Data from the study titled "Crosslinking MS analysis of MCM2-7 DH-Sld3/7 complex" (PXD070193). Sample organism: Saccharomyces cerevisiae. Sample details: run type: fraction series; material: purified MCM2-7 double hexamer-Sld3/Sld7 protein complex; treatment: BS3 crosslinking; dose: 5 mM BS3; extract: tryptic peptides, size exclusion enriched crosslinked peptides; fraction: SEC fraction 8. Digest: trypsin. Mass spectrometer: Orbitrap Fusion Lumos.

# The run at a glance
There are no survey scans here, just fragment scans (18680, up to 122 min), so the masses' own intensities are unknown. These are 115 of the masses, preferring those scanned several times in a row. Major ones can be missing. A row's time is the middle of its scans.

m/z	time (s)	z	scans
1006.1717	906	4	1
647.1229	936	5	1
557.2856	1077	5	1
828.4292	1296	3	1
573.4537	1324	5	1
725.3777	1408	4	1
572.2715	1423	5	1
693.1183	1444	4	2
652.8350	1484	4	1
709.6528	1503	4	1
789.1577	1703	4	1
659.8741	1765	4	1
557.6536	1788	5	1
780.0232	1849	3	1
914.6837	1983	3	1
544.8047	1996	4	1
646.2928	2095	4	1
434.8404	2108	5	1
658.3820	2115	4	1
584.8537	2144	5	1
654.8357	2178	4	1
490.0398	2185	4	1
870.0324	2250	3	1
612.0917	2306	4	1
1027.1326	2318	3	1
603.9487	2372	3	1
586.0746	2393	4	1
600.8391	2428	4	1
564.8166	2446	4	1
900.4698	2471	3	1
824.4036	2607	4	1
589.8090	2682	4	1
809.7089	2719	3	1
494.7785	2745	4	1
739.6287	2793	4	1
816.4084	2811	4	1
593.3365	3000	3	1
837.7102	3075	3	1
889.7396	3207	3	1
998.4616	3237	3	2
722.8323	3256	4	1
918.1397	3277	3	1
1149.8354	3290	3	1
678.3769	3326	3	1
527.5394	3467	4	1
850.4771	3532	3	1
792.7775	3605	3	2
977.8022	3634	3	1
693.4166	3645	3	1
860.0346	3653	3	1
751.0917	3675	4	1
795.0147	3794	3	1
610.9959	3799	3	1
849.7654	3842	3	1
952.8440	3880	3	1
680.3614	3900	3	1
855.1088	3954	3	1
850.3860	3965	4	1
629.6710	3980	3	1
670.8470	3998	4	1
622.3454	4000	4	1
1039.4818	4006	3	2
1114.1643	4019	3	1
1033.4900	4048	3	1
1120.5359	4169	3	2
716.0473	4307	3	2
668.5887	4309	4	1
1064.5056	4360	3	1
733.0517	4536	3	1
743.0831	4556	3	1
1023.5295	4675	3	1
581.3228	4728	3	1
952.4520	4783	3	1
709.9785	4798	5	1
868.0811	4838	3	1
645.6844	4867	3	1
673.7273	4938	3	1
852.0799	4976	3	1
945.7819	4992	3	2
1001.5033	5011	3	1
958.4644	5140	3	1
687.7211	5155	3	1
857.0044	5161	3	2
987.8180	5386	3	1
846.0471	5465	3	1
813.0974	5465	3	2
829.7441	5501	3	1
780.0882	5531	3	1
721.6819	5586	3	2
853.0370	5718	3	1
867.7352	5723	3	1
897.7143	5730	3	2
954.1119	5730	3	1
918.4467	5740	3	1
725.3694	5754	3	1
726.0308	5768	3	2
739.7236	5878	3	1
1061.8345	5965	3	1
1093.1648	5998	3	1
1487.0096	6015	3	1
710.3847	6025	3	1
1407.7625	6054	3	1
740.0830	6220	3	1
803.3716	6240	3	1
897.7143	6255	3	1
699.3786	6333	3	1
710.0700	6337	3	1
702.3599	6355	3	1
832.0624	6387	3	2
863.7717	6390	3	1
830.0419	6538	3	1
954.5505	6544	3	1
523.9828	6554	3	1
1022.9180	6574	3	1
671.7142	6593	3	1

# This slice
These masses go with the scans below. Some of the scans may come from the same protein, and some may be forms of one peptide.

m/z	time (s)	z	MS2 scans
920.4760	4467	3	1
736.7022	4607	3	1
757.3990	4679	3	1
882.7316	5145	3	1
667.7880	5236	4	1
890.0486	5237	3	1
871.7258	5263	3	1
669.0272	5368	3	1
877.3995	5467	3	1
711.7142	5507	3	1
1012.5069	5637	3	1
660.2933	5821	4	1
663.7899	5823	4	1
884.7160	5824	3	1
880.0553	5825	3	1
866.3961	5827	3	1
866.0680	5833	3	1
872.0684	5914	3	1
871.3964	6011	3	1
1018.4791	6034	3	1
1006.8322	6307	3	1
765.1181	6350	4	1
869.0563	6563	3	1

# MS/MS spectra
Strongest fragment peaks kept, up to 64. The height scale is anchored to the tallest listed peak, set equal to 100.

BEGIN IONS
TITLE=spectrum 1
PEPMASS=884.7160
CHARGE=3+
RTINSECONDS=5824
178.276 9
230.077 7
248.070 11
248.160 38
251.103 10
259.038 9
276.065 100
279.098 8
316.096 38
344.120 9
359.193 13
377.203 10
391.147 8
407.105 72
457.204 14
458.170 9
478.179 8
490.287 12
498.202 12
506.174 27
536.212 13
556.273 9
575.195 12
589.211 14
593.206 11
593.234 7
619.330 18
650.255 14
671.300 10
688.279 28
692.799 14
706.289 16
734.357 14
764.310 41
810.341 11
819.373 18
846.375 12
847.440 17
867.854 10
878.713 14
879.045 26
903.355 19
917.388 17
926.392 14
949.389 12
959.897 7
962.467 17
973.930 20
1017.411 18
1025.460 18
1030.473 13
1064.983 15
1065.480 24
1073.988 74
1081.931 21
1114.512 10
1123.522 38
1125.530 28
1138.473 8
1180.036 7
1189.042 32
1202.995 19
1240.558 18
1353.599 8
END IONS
Call: DC(+57.02)MVSLIVDNNLDYDLDEIETK plus a calcium ion in place of two protons (+37.947 Da), site not determined
Est. probability: 90%
Alternatives: none in contention
From: DNA replication licensing factor MCM4 (MCM4, P30665)
Labelled peaks:
248.070	a2
248.160	y2
251.103	internal DY-28
276.065	b2
279.098	internal DY
359.193	y3-18
377.203	y3
391.147	internal C(+57.02)MV
407.105	b3
457.204	internal NNLD
478.179	a4
490.287	y4
506.174	b4
575.195	b5-18
593.206	b5
619.330	y5
688.279	b6-18
706.289	b6
734.357	y6
819.373	b7
846.375	y21^3
847.440	y7
867.854	y14^2
878.713	precursor-18^3
879.045	precursor-17^3
917.388	y15^2
962.467	y8
973.930	y16^2
1030.473	y17^2
1064.983	y18-18^2
1065.480	y18-17^2
1073.988	y18^2
1114.512	y19-18^2
1123.522	y19^2
1125.530	y9
1180.036	y20-18^2
1189.042	y20^2
1240.558	y10

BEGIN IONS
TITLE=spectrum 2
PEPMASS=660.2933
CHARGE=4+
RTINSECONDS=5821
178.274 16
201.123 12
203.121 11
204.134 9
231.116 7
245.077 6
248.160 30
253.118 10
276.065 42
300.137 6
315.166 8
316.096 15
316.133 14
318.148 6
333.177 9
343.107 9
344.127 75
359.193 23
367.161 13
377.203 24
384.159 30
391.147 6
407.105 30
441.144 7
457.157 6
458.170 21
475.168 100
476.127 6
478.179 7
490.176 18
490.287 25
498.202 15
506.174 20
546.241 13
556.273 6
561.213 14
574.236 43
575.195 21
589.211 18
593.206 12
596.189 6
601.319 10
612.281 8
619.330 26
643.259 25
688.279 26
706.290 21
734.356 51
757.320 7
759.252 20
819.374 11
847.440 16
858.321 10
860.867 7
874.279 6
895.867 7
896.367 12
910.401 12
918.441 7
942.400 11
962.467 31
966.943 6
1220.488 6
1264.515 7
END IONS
Relative to scan 1, this peptide measures about 13.98 Da lighter. Recurring here: that scan's b7, y2, y3, y4, y5, y6, y7 and y8. Moved by the same mass, divided by the ion's charge: scan 1's y14^2 to 860.867, y15^2 to 910.401, y16^2 to 966.943.
Call: DC(+57.02)MVSLIVDNNLDYDLDEIETK and an aluminium ion in place of three protons (+23.958 Da), position not fixed by the fragments
Est. probability: 90%
Alternatives: none in contention
From: DNA replication licensing factor MCM4 (MCM4, P30665)
Labelled peaks:
201.123	internal SL
203.121	internal MV-28
231.116	internal MV
245.077	internal DE
248.160	y2
276.065	b2
300.137	internal MVS-18
318.148	internal MVS
359.193	y3-18
377.203	y3
391.147	internal C(+57.02)MV
407.105	b3
478.179	a4
490.287	y4
506.174	b4
575.195	b5-18
593.206	b5
601.319	y5-18
619.330	y5
688.279	b6-18
706.290	b6
734.356	y6
819.374	b7
847.440	y7
860.867	y14^2
910.401	y15^2
918.441	b8
962.467	y8
966.943	y16^2

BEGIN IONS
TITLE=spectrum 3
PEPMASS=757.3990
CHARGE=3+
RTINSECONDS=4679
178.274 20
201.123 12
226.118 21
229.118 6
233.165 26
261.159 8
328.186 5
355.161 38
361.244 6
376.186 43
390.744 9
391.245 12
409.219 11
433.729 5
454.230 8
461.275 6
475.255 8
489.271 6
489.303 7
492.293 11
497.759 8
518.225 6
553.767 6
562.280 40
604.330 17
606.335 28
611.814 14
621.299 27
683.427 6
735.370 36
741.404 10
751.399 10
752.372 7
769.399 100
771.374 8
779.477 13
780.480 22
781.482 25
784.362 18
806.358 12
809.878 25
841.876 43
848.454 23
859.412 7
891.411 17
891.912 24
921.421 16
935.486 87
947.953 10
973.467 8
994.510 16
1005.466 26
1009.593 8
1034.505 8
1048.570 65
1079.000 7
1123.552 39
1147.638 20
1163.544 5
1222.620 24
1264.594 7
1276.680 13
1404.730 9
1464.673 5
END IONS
Call: HQLLNYPQEVISIMDQTIK
Est. probability: 99%
Alternatives: none in contention
From: DNA replication licensing factor MCM4 (MCM4, P30665)
Labelled peaks:
201.123	internal IS
226.118	internal PQ
229.118	internal EV
355.161	internal PQE
361.244	y3
433.729	b7^2
454.230	internal PQEV
489.303	y4
492.293	b4
497.759	b8^2
518.225	internal YPQE
553.767	b9-17^2
562.280	b9^2
604.330	y5
606.335	b5
611.814	b10^2
735.370	y6
741.404	a6
751.399	y13^2
752.372	b6-17
769.399	b6
848.454	y7
935.486	y8
994.510	b8
1048.570	y9
1123.552	b9
1147.638	y10
1222.620	b10
1276.680	y11
1404.730	y12

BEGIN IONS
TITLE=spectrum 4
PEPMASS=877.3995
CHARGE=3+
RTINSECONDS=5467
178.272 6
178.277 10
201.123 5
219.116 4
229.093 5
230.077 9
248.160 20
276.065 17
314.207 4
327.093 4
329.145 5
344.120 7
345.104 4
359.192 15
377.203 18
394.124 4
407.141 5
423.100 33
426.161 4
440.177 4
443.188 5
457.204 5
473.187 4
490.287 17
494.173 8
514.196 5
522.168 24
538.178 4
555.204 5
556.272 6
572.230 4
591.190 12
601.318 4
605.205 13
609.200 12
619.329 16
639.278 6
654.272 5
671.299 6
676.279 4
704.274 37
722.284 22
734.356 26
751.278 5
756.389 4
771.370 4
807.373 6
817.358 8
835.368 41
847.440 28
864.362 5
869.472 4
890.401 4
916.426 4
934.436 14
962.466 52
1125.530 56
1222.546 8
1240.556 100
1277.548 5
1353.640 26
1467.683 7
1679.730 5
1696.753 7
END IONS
Relative to scan 2, the neutral mass is about 7.97 Da lighter. Recurring here: that scan's b2, y2, y3, y4, y5, y6, y7 and y8.
Call: DC(+57.02)M(+15.99)VSLIVDNNLDYDLDEIETK
Est. probability: 99%
Alternatives: none in contention
From: DNA replication licensing factor MCM4 (MCM4, P30665)
Labelled peaks:
201.123	internal SL
229.093	internal NN
230.077	internal DN
248.160	y2
276.065	b2
314.207	internal SLI
329.145	internal VDN
344.120	internal DNN
359.192	y3-18
377.203	y3
394.124	internal DYD
407.141	internal C(+57.02)M(+15.99)V
423.100	b3
443.188	internal VDNN
457.204	internal DNNL
473.187	internal DLDE
490.287	y4
494.173	a4
522.168	b4
591.190	b5-18
601.318	y5-18
609.200	b5
619.329	y5
704.274	b6-18
722.284	b6
734.356	y6
771.370	b7-64
807.373	a7
817.358	b7-18
835.368	b7
847.440	y7
916.426	b8-18
934.436	b8
962.466	y8
1125.530	y9
1222.546	y10-18
1240.556	y10
1277.548	b11
1353.640	y11
1467.683	y12
1679.730	y14-17
1696.753	y14

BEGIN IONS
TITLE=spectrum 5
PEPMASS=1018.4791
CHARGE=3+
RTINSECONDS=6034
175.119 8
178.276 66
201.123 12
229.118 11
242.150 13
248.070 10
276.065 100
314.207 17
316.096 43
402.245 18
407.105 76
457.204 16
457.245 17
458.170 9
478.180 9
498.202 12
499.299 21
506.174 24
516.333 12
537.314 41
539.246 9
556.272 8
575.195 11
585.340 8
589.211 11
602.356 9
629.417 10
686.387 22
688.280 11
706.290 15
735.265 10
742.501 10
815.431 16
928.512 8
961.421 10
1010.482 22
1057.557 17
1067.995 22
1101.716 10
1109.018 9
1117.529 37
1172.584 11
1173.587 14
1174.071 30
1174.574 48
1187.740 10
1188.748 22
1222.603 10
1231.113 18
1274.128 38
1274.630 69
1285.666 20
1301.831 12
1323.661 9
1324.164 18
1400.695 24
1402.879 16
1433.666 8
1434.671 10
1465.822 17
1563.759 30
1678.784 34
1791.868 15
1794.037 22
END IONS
Call: DC(+57.02)MVSLIVDNNLDYDLDEIETKFYK isolated at M+1
Est. probability: 99%
Alternatives: none in contention
From: DNA replication licensing factor MCM4 (MCM4, P30665)
Labelled peaks:
201.123	internal SL
229.118	internal LD
248.070	a2
276.065	b2
314.207	internal SLI
407.105	b3
457.204	internal DNNL
457.245	y3
478.180	a4
506.174	b4
575.195	b5-18
585.340	y4
686.387	y5
688.280	b6-18
706.290	b6
815.431	y6
928.512	y7
1010.482	y16^2
1057.557	y8
1067.995	y17^2
1109.018	y18-17^2
1117.529	y18^2
1172.584	y9
1173.587	y9 13C
1174.071	y19^2
1174.574	y19^2 13C
1274.128	y21^2
1274.630	y21^2 13C
1285.666	y10
1323.661	y22^2
1324.164	y22^2 13C
1400.695	y11
1563.759	y12
1678.784	y13
1791.868	y14

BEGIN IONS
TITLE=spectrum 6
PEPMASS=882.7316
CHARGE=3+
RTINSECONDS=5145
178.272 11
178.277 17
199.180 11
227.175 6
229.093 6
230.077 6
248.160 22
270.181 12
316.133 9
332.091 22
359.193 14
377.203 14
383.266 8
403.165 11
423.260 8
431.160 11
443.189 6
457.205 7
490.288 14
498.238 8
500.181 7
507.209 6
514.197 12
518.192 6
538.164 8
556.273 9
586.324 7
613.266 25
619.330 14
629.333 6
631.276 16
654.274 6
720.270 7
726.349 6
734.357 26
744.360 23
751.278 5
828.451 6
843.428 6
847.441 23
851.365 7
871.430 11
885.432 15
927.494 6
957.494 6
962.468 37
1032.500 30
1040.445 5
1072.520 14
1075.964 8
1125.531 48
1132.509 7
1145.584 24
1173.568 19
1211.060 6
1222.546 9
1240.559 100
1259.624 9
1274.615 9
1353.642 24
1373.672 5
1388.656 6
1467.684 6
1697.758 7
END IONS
Relative to scan 1, this peptide measures about 5.95 Da lighter. Shared peaks include that scan's y3, y4, y5, y6, y7, y8, y9 and y10.
Call: DC(+57.02)M(+31.99)VSLIVDNNLDYDLDEIETK
Est. probability: 85%
Alternatives: none in contention
From: DNA replication licensing factor MCM4 (MCM4, P30665)
Labelled peaks:
199.180	internal LI-28
227.175	internal LI
229.093	internal NN
230.077	internal DN
248.160	y2
359.193	y3-18
377.203	y3
443.189	internal VDNN
457.205	internal DNNL
490.288	y4
507.209	internal LDYD
538.164	b4
619.330	y5
720.270	b6-18
734.357	y6
847.441	y7
851.365	b7
962.468	y8
1125.531	y9
1222.546	y10-18
1240.559	y10
1353.642	y11
1467.684	y12

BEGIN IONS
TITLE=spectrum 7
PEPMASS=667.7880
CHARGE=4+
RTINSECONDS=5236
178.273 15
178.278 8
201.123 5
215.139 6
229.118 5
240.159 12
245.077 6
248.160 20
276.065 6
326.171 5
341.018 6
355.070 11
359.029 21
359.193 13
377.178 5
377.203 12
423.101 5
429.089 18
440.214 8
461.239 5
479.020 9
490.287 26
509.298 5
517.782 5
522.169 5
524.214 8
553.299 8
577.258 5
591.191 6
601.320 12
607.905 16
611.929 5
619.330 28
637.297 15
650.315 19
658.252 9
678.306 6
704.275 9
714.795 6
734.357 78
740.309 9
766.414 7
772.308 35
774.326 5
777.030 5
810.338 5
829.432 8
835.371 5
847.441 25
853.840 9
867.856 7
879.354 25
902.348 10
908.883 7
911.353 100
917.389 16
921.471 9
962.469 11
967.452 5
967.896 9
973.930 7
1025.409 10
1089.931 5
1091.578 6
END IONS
Against scan 1, this peptide measures about 16.00 Da heavier. The peaks in common include scan 1's y4, y5, y6, y7, y8, y14^2, y15^2 and y16^2. Shifted by that mass: that scan's b3 to 423.101, b4 to 522.169, b7 to 835.371.
Call: DC(+57.02)M(+15.99)VSLIVDNNLDYDLDEIETK plus a calcium ion in place of two protons (+37.947 Da), site not determined
Est. probability: 90%
Alternatives: none in contention
From: DNA replication licensing factor MCM4 (MCM4, P30665)
Labelled peaks:
248.160	y2
276.065	b2
359.193	y3-18
377.203	y3
423.101	b3
490.287	y4
522.169	b4
591.191	b5-18
601.320	y5-18
619.330	y5
704.275	b6-18
734.357	y6
829.432	y7-18
835.371	b7
847.441	y7
867.856	y14^2
908.883	y15-17^2
917.389	y15^2
962.469	y8
973.930	y16^2

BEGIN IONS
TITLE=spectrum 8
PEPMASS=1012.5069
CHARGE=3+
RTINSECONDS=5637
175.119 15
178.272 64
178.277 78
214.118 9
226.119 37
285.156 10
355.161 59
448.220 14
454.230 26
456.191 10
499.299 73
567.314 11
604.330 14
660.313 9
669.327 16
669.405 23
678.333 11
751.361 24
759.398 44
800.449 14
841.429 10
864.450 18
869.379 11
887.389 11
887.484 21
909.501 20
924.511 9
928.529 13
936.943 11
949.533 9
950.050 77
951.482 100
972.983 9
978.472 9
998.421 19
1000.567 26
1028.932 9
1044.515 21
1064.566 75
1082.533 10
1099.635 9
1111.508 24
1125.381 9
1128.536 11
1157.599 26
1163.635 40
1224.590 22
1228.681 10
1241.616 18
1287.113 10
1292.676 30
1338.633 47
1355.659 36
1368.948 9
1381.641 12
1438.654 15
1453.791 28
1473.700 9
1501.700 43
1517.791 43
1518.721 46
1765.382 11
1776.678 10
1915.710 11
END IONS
Call: QTEDLYHQLLNYPQEVISIM(+15.99)DQTIK
Est. probability: 99%
Alternatives: none in contention
From: DNA replication licensing factor MCM4 (MCM4, P30665)
Labelled peaks:
226.119	internal PQ
355.161	internal PQE
454.230	internal PQEV
567.314	internal PQEVI
604.330	y5
669.327	b11-18^2
678.333	b11^2
751.361	y6
759.398	y13^2
800.449	y7-64
864.450	y7
869.379	b7-18
887.389	b7
887.484	y8-64
936.943	b15^2
951.482	y8
998.421	b8-17
1000.567	y9-64
1064.566	y9
1099.635	y10-64
1111.508	b9-17
1128.536	b9
1163.635	y10
1224.590	b10-17
1228.681	y11-64
1241.616	b10
1292.676	y11
1338.633	b11-17
1355.659	b11
1453.791	y13-64
1501.700	b12-17
1517.791	y13
1518.721	b12

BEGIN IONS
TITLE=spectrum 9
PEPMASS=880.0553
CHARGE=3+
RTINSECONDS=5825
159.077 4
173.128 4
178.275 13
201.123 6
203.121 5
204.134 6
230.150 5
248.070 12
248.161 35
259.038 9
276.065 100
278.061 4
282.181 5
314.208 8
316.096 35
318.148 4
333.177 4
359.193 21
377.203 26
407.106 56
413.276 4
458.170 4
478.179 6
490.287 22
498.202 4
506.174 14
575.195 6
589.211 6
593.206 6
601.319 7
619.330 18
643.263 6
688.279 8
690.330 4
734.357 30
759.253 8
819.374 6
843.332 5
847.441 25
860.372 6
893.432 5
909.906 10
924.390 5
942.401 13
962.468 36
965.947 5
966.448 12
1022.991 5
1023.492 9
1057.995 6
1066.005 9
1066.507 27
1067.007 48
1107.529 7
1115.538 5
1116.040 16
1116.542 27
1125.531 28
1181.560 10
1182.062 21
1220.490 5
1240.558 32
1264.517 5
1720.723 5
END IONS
The same neutral mass as scan 2, at another charge and at about the same time. Shared peaks include scan 2's b7, y2, y3, y4, y5, y6, y7 and y8.
Call: DC(+57.02)MVSLIVDNNLDYDLDEIETK + an aluminium ion in place of three protons (+23.958 Da) (site open)
Est. probability: 90%
Alternatives: none in contention
From: DNA replication licensing factor MCM4 (MCM4, P30665)
Labelled peaks:
173.128	internal SL-28
201.123	internal SL
230.150	y2-18
248.070	a2
248.161	y2
276.065	b2
314.208	internal SLI
318.148	internal MVS
359.193	y3-18
377.203	y3
407.106	b3
413.276	internal VSLI
478.179	a4
490.287	y4
506.174	b4
575.195	b5-18
593.206	b5
601.319	y5-18
619.330	y5
688.279	b6-18
734.357	y6
819.374	b7
847.441	y7
962.468	y8
1057.995	y18-18^2
1107.529	y9-18
1125.531	y9
1240.558	y10
1720.723	y14

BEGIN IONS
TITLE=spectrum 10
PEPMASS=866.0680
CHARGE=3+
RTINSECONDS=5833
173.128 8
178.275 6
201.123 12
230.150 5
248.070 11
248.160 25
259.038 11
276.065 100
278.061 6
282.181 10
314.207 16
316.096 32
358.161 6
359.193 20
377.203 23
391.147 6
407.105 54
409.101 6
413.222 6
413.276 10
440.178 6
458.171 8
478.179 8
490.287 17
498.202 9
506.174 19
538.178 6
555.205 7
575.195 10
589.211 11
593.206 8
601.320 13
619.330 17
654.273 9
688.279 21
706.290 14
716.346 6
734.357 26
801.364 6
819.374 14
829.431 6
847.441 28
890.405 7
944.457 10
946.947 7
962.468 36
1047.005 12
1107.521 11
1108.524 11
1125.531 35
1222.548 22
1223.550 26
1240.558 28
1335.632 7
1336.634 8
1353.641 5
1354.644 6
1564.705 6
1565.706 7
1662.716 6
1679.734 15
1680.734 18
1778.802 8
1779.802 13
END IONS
Call: unassigned

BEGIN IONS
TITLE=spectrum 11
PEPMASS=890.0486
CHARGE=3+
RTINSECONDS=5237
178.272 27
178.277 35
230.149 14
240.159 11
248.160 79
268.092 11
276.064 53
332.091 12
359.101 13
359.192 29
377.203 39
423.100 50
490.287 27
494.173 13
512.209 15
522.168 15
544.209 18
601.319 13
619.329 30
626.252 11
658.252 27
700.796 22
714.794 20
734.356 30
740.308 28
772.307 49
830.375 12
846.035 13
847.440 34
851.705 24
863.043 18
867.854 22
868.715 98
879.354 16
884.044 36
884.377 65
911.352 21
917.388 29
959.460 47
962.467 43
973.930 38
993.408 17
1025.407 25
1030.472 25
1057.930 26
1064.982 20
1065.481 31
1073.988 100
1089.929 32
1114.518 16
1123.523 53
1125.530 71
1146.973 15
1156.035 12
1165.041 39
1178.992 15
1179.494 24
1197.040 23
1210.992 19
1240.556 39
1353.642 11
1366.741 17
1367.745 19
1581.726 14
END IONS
The same neutral mass as scan 7, in a different charge state and at about the same time. Recurring here: scan 7's y4, y5, y6, y7, y8, y14^2, y15^2 and y16^2.
Call: DC(+57.02)M(+15.99)VSLIVDNNLDYDLDEIETK plus a calcium ion in place of two protons (+37.947 Da), site not determined
Est. probability: 90%
Alternatives: none in contention
From: DNA replication licensing factor MCM4 (MCM4, P30665)
Labelled peaks:
230.149	y2-18
248.160	y2
276.064	b2
359.101	b3-64
359.192	y3-18
377.203	y3
423.100	b3
490.287	y4
494.173	a4
522.168	b4
601.319	y5-18
619.329	y5
734.356	y6
847.440	y7
851.705	y21^3
867.854	y14^2
868.715	precursor-64^3
884.044	precursor-18^3
884.377	precursor-17^3
917.388	y15^2
962.467	y8
973.930	y16^2
1030.472	y17^2
1064.982	y18-18^2
1065.481	y18-17^2
1073.988	y18^2
1114.518	y19-18^2
1123.523	y19^2
1125.530	y9
1165.041	y20-64^2
1197.040	y20^2
1240.556	y10
1353.642	y11
1581.726	y13

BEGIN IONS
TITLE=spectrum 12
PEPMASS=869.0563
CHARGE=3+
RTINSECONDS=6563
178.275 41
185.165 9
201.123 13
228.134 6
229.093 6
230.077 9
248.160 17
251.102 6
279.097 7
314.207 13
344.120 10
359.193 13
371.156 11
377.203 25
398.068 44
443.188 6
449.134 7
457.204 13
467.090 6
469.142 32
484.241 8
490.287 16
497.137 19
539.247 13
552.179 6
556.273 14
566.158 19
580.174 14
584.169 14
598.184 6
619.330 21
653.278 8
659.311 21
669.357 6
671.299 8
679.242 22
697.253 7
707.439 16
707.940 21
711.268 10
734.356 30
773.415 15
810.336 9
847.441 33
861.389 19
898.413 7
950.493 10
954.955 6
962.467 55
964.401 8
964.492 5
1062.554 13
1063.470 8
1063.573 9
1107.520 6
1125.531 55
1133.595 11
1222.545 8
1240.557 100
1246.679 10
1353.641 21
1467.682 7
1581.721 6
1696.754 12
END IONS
Against scan 4, this peptide measures about 25.03 Da lighter. The peaks in common include that scan's y6, y7, y8, y9, y10, y11, y12 and y14. Moved by the same mass: scan 4's b3 to 398.068, b4 to 497.137, b5 to 584.169, b6 to 697.253, b7 to 810.336.
Call: DC(+47.98)MVSLIVDNNLDYDLDEIETK
Est. probability: 85%
Alternatives: none in contention
From: DNA replication licensing factor MCM4 (MCM4, P30665)
Labelled peaks:
201.123	internal SL
228.134	internal NL
229.093	internal NN
230.077	internal DN
248.160	y2
251.102	internal DY-28
279.097	internal DY
314.207	internal SLI
344.120	internal DNN
359.193	y3-18
377.203	y3
398.068	b3
443.188	internal VDNN
457.204	internal DNNL
469.142	a4
490.287	y4
497.137	b4
566.158	b5-18
584.169	b5
619.330	y5
679.242	b6-18
697.253	b6
734.356	y6
810.336	b7
847.441	y7
898.413	y15^2
954.955	y16^2
962.467	y8
1107.520	y9-18
1125.531	y9
1222.545	y10-18
1240.557	y10
1353.641	y11
1467.682	y12
1581.721	y13
1696.754	y14

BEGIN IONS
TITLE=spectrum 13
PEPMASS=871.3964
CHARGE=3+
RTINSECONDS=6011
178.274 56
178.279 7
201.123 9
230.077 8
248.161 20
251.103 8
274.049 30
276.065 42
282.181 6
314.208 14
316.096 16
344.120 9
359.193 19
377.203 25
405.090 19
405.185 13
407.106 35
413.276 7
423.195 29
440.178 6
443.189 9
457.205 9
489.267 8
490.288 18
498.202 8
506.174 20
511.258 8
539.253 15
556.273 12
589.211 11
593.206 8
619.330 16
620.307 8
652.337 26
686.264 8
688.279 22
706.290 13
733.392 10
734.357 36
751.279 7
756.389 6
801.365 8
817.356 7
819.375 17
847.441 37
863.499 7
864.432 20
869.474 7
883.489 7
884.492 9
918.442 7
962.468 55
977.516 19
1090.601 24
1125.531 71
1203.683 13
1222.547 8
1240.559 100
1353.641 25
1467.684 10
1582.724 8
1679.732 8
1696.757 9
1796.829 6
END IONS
Relative to scan 4, the neutral mass is about 18.01 Da lighter. Recurring here: scan 4's y6, y7, y8, y9, y10, y11, y12 and y14. Moved by the same mass: scan 4's b7 to 817.356.
Call: DC(+57.02)M(+15.99)VS(-18.01)LIVDNNLDYDLDEIETK
Est. probability: 70%
Alternatives: D(-18.01)C(+57.02)M(+15.99)VSLIVDNNLDYDLDEIETK (prob. 15%)
The peaks do not settle the modification site.
From: DNA replication licensing factor MCM4 (MCM4, P30665)
Labelled peaks for the leading candidate:
230.077	internal DN
248.161	y2
276.065	b2
282.181	internal VS(-18.01)L
344.120	internal DNN
359.193	y3-18
377.203	y3
405.090	b3-18
443.189	internal VDNN
457.205	internal DNNL
490.288	y4
619.330	y5
686.264	b6-18
734.357	y6
817.356	b7
847.441	y7
962.468	y8
1125.531	y9
1222.547	y10-18
1240.559	y10
1353.641	y11
1467.684	y12
1679.732	y14-17
1696.757	y14

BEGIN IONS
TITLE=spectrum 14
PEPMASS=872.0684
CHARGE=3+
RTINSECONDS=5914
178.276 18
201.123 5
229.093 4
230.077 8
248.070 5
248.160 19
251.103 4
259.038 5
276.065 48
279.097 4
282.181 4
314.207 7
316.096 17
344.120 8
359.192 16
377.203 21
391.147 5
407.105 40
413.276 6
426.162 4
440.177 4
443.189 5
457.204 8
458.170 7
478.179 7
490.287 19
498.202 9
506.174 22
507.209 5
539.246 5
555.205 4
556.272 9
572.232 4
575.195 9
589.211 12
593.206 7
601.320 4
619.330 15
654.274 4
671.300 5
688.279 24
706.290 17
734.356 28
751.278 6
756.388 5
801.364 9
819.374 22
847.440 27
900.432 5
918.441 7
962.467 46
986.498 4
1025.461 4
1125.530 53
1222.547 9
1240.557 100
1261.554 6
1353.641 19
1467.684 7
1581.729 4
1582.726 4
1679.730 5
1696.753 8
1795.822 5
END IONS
Relative to scan 12, this peptide measures about 9.04 Da heavier. The peaks in common include scan 12's y7, y8, y9, y10, y11, y12, y13 and y14. Shifted by that mass: that scan's b3 to 407.105, b4 to 506.174, b5 to 593.206, b6 to 706.290, b7 to 819.374.
Call: DC(+57.02)MVSLIVDNNLDYDLDEIETK
Est. probability: 99%
Alternatives: none in contention
From: DNA replication licensing factor MCM4 (MCM4, P30665)
Labelled peaks:
201.123	internal SL
229.093	internal NN
230.077	internal DN
248.070	a2
248.160	y2
251.103	internal DY-28
276.065	b2
279.097	internal DY
314.207	internal SLI
344.120	internal DNN
359.192	y3-18
377.203	y3
391.147	internal C(+57.02)MV
407.105	b3
413.276	internal VSLI
443.189	internal VDNN
457.204	internal DNNL
478.179	a4
490.287	y4
506.174	b4
507.209	internal LDYD
575.195	b5-18
593.206	b5
601.320	y5-18
619.330	y5
688.279	b6-18
706.290	b6
734.356	y6
801.364	b7-18
819.374	b7
847.440	y7
900.432	b8-18
918.441	b8
962.467	y8
1125.530	y9
1222.547	y10-18
1240.557	y10
1261.554	b11
1353.641	y11
1467.684	y12
1581.729	y13
1582.726	y13 13C
1679.730	y14-17
1696.753	y14
1795.822	y15

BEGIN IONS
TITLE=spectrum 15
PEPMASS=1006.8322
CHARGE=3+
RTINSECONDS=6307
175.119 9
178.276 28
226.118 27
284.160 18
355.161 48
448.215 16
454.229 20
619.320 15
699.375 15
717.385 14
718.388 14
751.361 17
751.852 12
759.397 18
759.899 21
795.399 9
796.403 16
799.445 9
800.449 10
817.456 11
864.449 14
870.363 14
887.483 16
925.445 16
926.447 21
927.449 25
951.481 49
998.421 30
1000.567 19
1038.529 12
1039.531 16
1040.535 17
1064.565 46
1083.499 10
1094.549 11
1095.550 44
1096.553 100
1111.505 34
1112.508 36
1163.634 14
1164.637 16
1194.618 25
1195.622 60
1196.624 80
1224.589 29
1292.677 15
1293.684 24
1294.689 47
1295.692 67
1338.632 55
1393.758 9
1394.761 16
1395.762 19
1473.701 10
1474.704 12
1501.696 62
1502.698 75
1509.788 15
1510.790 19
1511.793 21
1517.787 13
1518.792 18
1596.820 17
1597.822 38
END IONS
Relative to scan 8, the neutral mass is about 17.02 Da lighter. Recurring here: that scan's y6, y7, y8, y9, y10, y11, y13 and y13^2. Shifted by that mass: scan 8's b7 to 870.363, b9 to 1111.505, b10 to 1224.589, b11 to 1338.632, b12 to 1501.696.
Call: (-17.03)-QTEDLYHQLLNYPQEVISIM(+15.99)DQTIK
Est. probability: 99%
Alternatives: none in contention
From: DNA replication licensing factor MCM4 (MCM4, P30665)
Labelled peaks:
355.161	internal PQE
454.229	internal PQEV
751.361	y6
759.397	y13^2
759.899	y13^2 13C
800.449	y7-64
864.449	y7
870.363	b7
887.483	y8-64
951.481	y8
998.421	b8
1000.567	y9-64
1064.565	y9
1111.505	b9
1112.508	b9 13C
1163.634	y10
1164.637	y10 13C
1224.589	b10
1292.677	y11
1293.684	y11 13C
1338.632	b11
1473.701	a12
1474.704	a12 13C
1501.696	b12
1502.698	b12 13C
1517.787	y13
1518.792	y13 13C

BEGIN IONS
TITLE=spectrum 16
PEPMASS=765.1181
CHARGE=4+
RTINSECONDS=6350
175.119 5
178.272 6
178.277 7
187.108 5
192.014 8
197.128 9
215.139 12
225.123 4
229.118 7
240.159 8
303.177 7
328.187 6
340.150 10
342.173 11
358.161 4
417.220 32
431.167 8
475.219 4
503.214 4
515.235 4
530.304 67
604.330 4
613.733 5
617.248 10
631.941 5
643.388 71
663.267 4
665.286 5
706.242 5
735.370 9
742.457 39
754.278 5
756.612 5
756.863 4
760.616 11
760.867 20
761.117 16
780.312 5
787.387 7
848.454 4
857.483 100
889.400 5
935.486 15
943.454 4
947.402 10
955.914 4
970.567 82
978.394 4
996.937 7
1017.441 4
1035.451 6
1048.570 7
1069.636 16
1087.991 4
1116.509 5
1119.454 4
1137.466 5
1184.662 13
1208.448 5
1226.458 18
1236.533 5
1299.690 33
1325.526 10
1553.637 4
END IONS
Call: QTEDLYHQLLNYPQEVISIMDQTIK, carrying a calcium ion in place of two protons (+37.947 Da) at an undetermined site
Est. probability: 40%
Alternatives: none in contention
From: DNA replication licensing factor MCM4 (MCM4, P30665), if the peptide is right
Labelled peaks:
604.330	y5
735.370	y6
760.616	precursor-18^4
760.867	precursor-17^4
761.117	precursor-17^4 13C
848.454	y7
935.486	y8
943.454	y23^3
947.402	b15-17^2
955.914	b15^2
996.937	b16-17^2
1048.570	y9

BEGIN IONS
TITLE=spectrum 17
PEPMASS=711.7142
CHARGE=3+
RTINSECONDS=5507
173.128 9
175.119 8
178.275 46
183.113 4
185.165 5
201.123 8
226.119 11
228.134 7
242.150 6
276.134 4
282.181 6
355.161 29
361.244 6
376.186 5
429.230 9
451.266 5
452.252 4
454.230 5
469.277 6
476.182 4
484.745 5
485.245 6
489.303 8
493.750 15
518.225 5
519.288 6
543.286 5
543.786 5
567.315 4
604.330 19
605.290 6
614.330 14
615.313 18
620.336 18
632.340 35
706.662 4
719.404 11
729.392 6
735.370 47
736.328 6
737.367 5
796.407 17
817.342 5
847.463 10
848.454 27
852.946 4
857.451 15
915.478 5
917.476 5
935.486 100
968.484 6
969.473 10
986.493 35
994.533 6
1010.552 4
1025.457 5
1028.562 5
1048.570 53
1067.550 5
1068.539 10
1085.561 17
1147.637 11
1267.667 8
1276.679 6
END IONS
Compared with scan 3, this peptide measures about 137.05 Da lighter. The peaks in common include scan 3's y4, y5, y6, y7, y8, y9, y10 and y11. Shifted by that mass: that scan's b5 to 469.277 (b4 here), b6 to 632.340 (b5 here), b8 to 857.451 (b7 here), b9 to 986.493 (b8 here), b10 to 1085.561 (b9 here).
Call: QLLNYPQEVISIMDQTIK
Est. probability: 99%
Alternatives: none in contention
From: DNA replication licensing factor MCM4 (MCM4, P30665)
Labelled peaks:
173.128	internal IS-28
183.113	internal IS-18
201.123	internal IS
226.119	internal PQ
228.134	internal LN
242.150	b2
355.161	internal PQE
361.244	y3
451.266	b4-18
452.252	b4-17
454.230	internal PQEV
469.277	b4
476.182	internal MDQT
489.303	y4
518.225	internal YPQE
567.315	internal PQEVI
604.330	y5
614.330	b5-18
615.313	b5-17
632.340	b5
729.392	b6
735.370	y6
848.454	y7
857.451	b7
917.476	y8-18
935.486	y8
968.484	b8-18
969.473	b8-17
986.493	b8
1048.570	y9
1067.550	b9-18
1068.539	b9-17
1085.561	b9
1147.637	y10
1267.667	b11-18
1276.679	y11

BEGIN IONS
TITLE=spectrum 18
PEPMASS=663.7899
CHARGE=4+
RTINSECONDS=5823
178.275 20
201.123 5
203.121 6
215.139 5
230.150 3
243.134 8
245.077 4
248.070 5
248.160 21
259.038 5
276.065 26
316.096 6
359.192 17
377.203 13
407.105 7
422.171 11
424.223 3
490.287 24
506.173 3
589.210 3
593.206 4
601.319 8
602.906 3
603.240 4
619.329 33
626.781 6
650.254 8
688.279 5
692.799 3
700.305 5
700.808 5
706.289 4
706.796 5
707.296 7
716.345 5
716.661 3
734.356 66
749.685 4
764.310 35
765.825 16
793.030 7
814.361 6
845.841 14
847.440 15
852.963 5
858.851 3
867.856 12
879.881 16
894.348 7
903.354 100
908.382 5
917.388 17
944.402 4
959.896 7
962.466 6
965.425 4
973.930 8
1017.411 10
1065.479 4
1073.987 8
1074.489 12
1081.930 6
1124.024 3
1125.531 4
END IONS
The same neutral mass as scan 1, at another charge and at about the same time. The peaks in common include scan 1's y6, y7, y8, y9, y14^2, y15^2, y16^2 and y18^2.
Call: DC(+57.02)MVSLIVDNNLDYDLDEIETK with a calcium ion in place of two protons (+37.947 Da); the site is not settled
Est. probability: 90%
Alternatives: none in contention
From: DNA replication licensing factor MCM4 (MCM4, P30665)
Labelled peaks:
201.123	internal SL
215.139	internal EI-28
230.150	y2-18
243.134	internal EI
245.077	internal DE
248.070	a2
248.160	y2
276.065	b2
359.192	y3-18
377.203	y3
407.105	b3
424.223	y7^2
490.287	y4
506.173	b4
593.206	b5
601.319	y5-18
619.329	y5
688.279	b6-18
706.289	b6
716.345	y6-18
734.356	y6
847.440	y7
858.851	y14-18^2
867.856	y14^2
908.382	y15-18^2
917.388	y15^2
962.466	y8
965.425	y16-17^2
973.930	y16^2
1065.479	y18-17^2
1073.987	y18^2
1074.489	y18^2 13C
1125.531	y9

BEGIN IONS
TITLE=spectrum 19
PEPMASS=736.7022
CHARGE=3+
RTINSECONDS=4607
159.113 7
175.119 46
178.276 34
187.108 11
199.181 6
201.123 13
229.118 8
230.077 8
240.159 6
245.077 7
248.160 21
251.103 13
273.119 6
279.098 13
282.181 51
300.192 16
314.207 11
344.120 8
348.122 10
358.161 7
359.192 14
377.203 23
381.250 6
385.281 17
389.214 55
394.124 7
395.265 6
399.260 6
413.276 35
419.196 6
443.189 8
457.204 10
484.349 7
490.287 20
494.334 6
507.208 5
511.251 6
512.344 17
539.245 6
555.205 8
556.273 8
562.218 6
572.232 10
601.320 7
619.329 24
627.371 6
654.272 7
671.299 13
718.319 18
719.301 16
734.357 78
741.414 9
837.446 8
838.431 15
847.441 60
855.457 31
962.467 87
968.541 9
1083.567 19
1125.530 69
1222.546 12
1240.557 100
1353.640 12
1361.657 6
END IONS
Compared with scan 14, this peptide measures about 406.10 Da lighter. The peaks in common include scan 14's y4, y5, y6, y7, y8, y9, y10 and y11. Moved by the same mass: that scan's b5 to 187.108 (b2 here), b6 to 300.192 (b3 here), b7 to 413.276 (b4 here), b8 to 512.344 (b5 here), b11 to 855.457 (b8 here).
Call: VSLIVDNNLDYDLDEIETK
Est. probability: 99%
Alternatives: none in contention
From: DNA replication licensing factor MCM4 (MCM4, P30665)
Labelled peaks:
159.113	a2
187.108	b2
201.123	internal SL
229.118	internal LD
230.077	internal DN
245.077	internal DE
248.160	y2
251.103	internal DY-28
279.098	internal DY
282.181	b3-18
300.192	b3
314.207	internal SLI
344.120	internal DNN
358.161	internal LDE
359.192	y3-18
377.203	y3
385.281	a4
394.124	internal DYD
395.265	b4-18
413.276	b4
443.189	internal VDNN
457.204	internal DNNL
484.349	a5
490.287	y4
494.334	b5-18
507.208	internal LDYD
512.344	b5
601.320	y5-18
619.329	y5
627.371	b6
734.357	y6
741.414	b7
837.446	b8-18
838.431	b8-17
847.441	y7
855.457	b8
962.467	y8
968.541	b9
1083.567	b10
1125.530	y9
1222.546	y10-18
1240.557	y10
1353.640	y11
1361.657	b12

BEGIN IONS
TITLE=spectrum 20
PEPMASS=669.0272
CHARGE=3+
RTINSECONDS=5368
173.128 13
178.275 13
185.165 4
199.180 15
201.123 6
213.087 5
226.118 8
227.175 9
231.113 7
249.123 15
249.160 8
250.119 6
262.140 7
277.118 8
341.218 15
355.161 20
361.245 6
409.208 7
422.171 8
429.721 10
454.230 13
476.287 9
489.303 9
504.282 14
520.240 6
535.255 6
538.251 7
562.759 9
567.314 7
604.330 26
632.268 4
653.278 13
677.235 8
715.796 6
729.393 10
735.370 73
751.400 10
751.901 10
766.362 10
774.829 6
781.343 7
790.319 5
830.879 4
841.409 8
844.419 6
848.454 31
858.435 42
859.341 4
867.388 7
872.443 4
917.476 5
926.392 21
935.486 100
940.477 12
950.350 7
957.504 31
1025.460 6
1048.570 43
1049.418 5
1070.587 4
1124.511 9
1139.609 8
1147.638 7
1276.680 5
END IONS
Relative to scan 17, this peptide measures about 128.06 Da lighter. The peaks in common include that scan's y4, y5, y6, y7, y8, y9, y10 and y11. Shifted by that mass: that scan's b4 to 341.218 (b3 here), b5 to 504.282 (b4 here), b7 to 729.393 (b6 here), b8 to 858.435 (b7 here), b9 to 957.504 (b8 here).
Call: LLNYPQEVISIMDQTIK
Est. probability: 99%
Alternatives: none in contention
From: DNA replication licensing factor MCM4 (MCM4, P30665)
Labelled peaks:
173.128	internal IS-28
199.180	a2
201.123	internal IS
226.118	internal PQ
227.175	b2
341.218	b3
355.161	internal PQE
361.245	y3
454.230	internal PQEV
476.287	a4
489.303	y4
504.282	b4
567.314	internal PQEVI
604.330	y5
729.393	b6
735.370	y6
751.400	y13^2
751.901	y13^2 13C
841.409	b7-17
848.454	y7
858.435	b7
917.476	y8-18
935.486	y8
940.477	b8-17
957.504	b8
1048.570	y9
1070.587	b9
1139.609	b10-18
1147.638	y10
1276.680	y11

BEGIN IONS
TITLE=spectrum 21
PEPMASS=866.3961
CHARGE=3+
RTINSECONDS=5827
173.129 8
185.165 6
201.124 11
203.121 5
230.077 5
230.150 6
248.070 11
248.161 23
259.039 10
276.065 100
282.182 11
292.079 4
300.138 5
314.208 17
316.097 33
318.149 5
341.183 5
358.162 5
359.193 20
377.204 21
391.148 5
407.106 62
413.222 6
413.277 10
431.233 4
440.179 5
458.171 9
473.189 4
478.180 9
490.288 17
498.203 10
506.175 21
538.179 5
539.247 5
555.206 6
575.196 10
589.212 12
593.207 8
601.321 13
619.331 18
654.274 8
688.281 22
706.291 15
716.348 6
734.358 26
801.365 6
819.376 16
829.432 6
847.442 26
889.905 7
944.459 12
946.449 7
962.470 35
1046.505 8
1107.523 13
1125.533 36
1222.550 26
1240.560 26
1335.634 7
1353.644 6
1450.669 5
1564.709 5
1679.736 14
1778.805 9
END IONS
Call: DC(+57.02)MVSLIVDNN(-17.03)LDYDLDEIETK
Est. probability: 45%
Alternatives: DC(+57.02)MVSLIVDN(-17.03)NLDYDLDEIETK (prob. 25%)
The peaks do not settle the modification site.
From: DNA replication licensing factor MCM4 (MCM4, P30665), if the peptide is right
Labelled peaks for the leading candidate:
173.129	internal SL-28
201.124	internal SL
230.077	internal DN
230.150	y2-18
248.070	a2
248.161	y2
276.065	b2
292.079	internal C(+57.02)M
300.138	internal MVS-18
314.208	internal SLI
318.149	internal MVS
358.162	internal LDE
359.193	y3-18
377.204	y3
391.148	internal C(+57.02)MV
407.106	b3
413.277	internal VSLI
431.233	internal MVSL
440.179	internal DNN(-17.03)L
473.189	internal DLDE
478.180	a4
490.288	y4
506.175	b4
575.196	b5-18
593.207	b5
601.321	y5-18
619.331	y5
688.281	b6-18
706.291	b6
716.348	y6-18
734.358	y6
801.365	b7-18
819.376	b7
829.432	y7-18
847.442	y7
889.905	y15^2
944.459	y8-18
946.449	y16^2
962.470	y8
1046.505	y18^2
1107.523	y9-18
1125.533	y9
1222.550	y10-18
1240.560	y10
1335.634	y11-18
1353.644	y11
1450.669	y12
1564.709	y13
1679.736	y14
1778.805	y15

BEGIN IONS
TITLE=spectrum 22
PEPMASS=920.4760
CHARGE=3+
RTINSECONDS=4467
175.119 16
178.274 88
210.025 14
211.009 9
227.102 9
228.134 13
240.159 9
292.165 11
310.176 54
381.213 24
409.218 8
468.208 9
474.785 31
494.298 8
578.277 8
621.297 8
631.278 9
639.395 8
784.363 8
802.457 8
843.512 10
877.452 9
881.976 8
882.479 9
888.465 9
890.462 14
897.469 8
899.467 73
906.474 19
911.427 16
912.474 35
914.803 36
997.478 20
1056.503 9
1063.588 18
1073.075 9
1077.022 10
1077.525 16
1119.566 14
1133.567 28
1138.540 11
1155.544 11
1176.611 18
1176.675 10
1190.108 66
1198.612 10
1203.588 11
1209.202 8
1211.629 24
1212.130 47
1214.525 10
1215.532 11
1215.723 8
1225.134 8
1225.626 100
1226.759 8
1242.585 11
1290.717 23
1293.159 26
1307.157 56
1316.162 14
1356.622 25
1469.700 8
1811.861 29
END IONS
Call: (-17.03)-QLNEMRELGTSNLNLDARNLLAYK
Est. probability: 99%
Alternatives: none in contention
From: DNA replication licensing factor MCM4 (MCM4, P30665)
Labelled peaks:
228.134	internal LN
292.165	y2-18
310.176	y2
381.213	y3
468.208	b4
474.785	y8^2
494.298	y4
578.277	b10^2
881.976	y16^2
882.479	y16^2 13C
914.803	precursor-17^3
997.478	b8
1063.588	y9
1077.022	b19^2
1077.525	b19^2 13C
1133.567	b20^2
1155.544	b10
1176.675	y10
1190.108	b21^2
1225.626	b22^2
1242.585	b11
1290.717	y11
1307.157	b23^2
1356.622	b12
1469.700	b13
1811.861	b16

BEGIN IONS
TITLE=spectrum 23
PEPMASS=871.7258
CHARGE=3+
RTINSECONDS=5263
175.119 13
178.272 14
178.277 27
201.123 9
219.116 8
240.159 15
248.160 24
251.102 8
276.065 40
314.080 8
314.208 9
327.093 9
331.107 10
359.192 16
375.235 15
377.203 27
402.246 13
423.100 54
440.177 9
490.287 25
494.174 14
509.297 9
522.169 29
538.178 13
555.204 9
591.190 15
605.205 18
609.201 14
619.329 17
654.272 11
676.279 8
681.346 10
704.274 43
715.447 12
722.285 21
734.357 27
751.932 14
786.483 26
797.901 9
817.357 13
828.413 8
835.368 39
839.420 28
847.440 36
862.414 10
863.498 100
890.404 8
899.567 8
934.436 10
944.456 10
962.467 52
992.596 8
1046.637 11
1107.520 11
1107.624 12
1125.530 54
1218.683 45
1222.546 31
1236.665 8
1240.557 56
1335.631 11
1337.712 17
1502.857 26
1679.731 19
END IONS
Call: DC(+57.02)M(+15.99)VSLIVDN(-17.03)NLDYDLDEIETK
Est. probability: 35%
Alternatives: DC(+57.02)M(+15.99)VSLIVDNN(-17.03)LDYDLDEIETK (prob. 35%)
The peaks do not settle the modification site.
From: DNA replication licensing factor MCM4 (MCM4, P30665), if the peptide is right
Labelled peaks for the leading candidate:
201.123	internal SL
248.160	y2
276.065	b2
314.208	internal SLI
327.093	internal DN(-17.03)N
359.192	y3-18
377.203	y3
423.100	b3
440.177	internal DN(-17.03)NL
490.287	y4
494.174	a4
522.169	b4
591.190	b5-18
609.201	b5
619.329	y5
704.274	b6-18
722.285	b6
734.357	y6
817.357	b7-18
835.368	b7
847.440	y7
934.436	b8
944.456	y8-18
962.467	y8
1107.520	y9-18
1125.530	y9
1222.546	y10-18
1240.557	y10
1335.631	y11-18
1679.731	y14

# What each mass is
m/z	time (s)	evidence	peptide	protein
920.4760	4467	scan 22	(-17.03)-QLNEMRELGTSNLNLDARNLLAYK	MCM4
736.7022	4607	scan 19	VSLIVDNNLDYDLDEIETK	MCM4
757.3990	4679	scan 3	HQLLNYPQEVISIMDQTIK	MCM4
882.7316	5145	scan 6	DC(+57.02)M(+31.99)VSLIVDNNLDYDLDEIETK	MCM4
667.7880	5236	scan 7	DC(+57.02)M(+15.99)VSLIVDNNLDYDLDEIETK + a calcium ion in place of two protons (+37.947 Da) (site open)	MCM4
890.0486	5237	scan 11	DC(+57.02)M(+15.99)VSLIVDNNLDYDLDEIETK + a calcium ion in place of two protons (+37.947 Da) (site open)	MCM4
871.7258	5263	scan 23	DC(+57.02)M(+15.99)VSLIVDN(-17.03)NLDYDLDEIETK (only a guess)	MCM4, if the peptide is right
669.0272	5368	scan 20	LLNYPQEVISIMDQTIK	MCM4
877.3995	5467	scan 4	DC(+57.02)M(+15.99)VSLIVDNNLDYDLDEIETK	MCM4
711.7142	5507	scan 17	QLLNYPQEVISIMDQTIK	MCM4
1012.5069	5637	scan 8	QTEDLYHQLLNYPQEVISIM(+15.99)DQTIK	MCM4
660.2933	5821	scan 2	DC(+57.02)MVSLIVDNNLDYDLDEIETK with an aluminium ion in place of three protons (+23.958 Da) (unlocalised)	MCM4
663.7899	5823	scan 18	DC(+57.02)MVSLIVDNNLDYDLDEIETK + a calcium ion in place of two protons (+37.947 Da) (site open)	MCM4
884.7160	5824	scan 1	DC(+57.02)MVSLIVDNNLDYDLDEIETK, carrying a calcium ion in place of two protons (+37.947 Da) at an undetermined site	MCM4
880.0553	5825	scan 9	DC(+57.02)MVSLIVDNNLDYDLDEIETK with an aluminium ion in place of three protons (+23.958 Da) (unlocalised)	MCM4
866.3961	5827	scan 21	DC(+57.02)MVSLIVDNN(-17.03)LDYDLDEIETK (only a guess)	MCM4, if the peptide is right
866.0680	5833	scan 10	unknown	-
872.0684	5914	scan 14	DC(+57.02)MVSLIVDNNLDYDLDEIETK	MCM4
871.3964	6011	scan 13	DC(+57.02)M(+15.99)VS(-18.01)LIVDNNLDYDLDEIETK (site uncertain)	MCM4
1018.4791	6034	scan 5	DC(+57.02)MVSLIVDNNLDYDLDEIETKFYK isolated at M+1	MCM4
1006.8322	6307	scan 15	(-17.03)-QTEDLYHQLLNYPQEVISIM(+15.99)DQTIK	MCM4
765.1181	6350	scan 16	QTEDLYHQLLNYPQEVISIMDQTIK with a calcium ion in place of two protons (+37.947 Da) (unlocalised) (only a guess)	MCM4, if the peptide is right
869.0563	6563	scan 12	DC(+47.98)MVSLIVDNNLDYDLDEIETK	MCM4

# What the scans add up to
- Scans 1, 2, 3, 4, 5, 6, 7, 8, 9, 11, 12, 13, 14, 15, 17, 18, 19, 20 and 22: 8 peptides of DNA replication licensing factor MCM4 (MCM4, P30665). These scans cover residues 229-302 of its 933 residues. Scans 16, 21 and 23 may belong here too.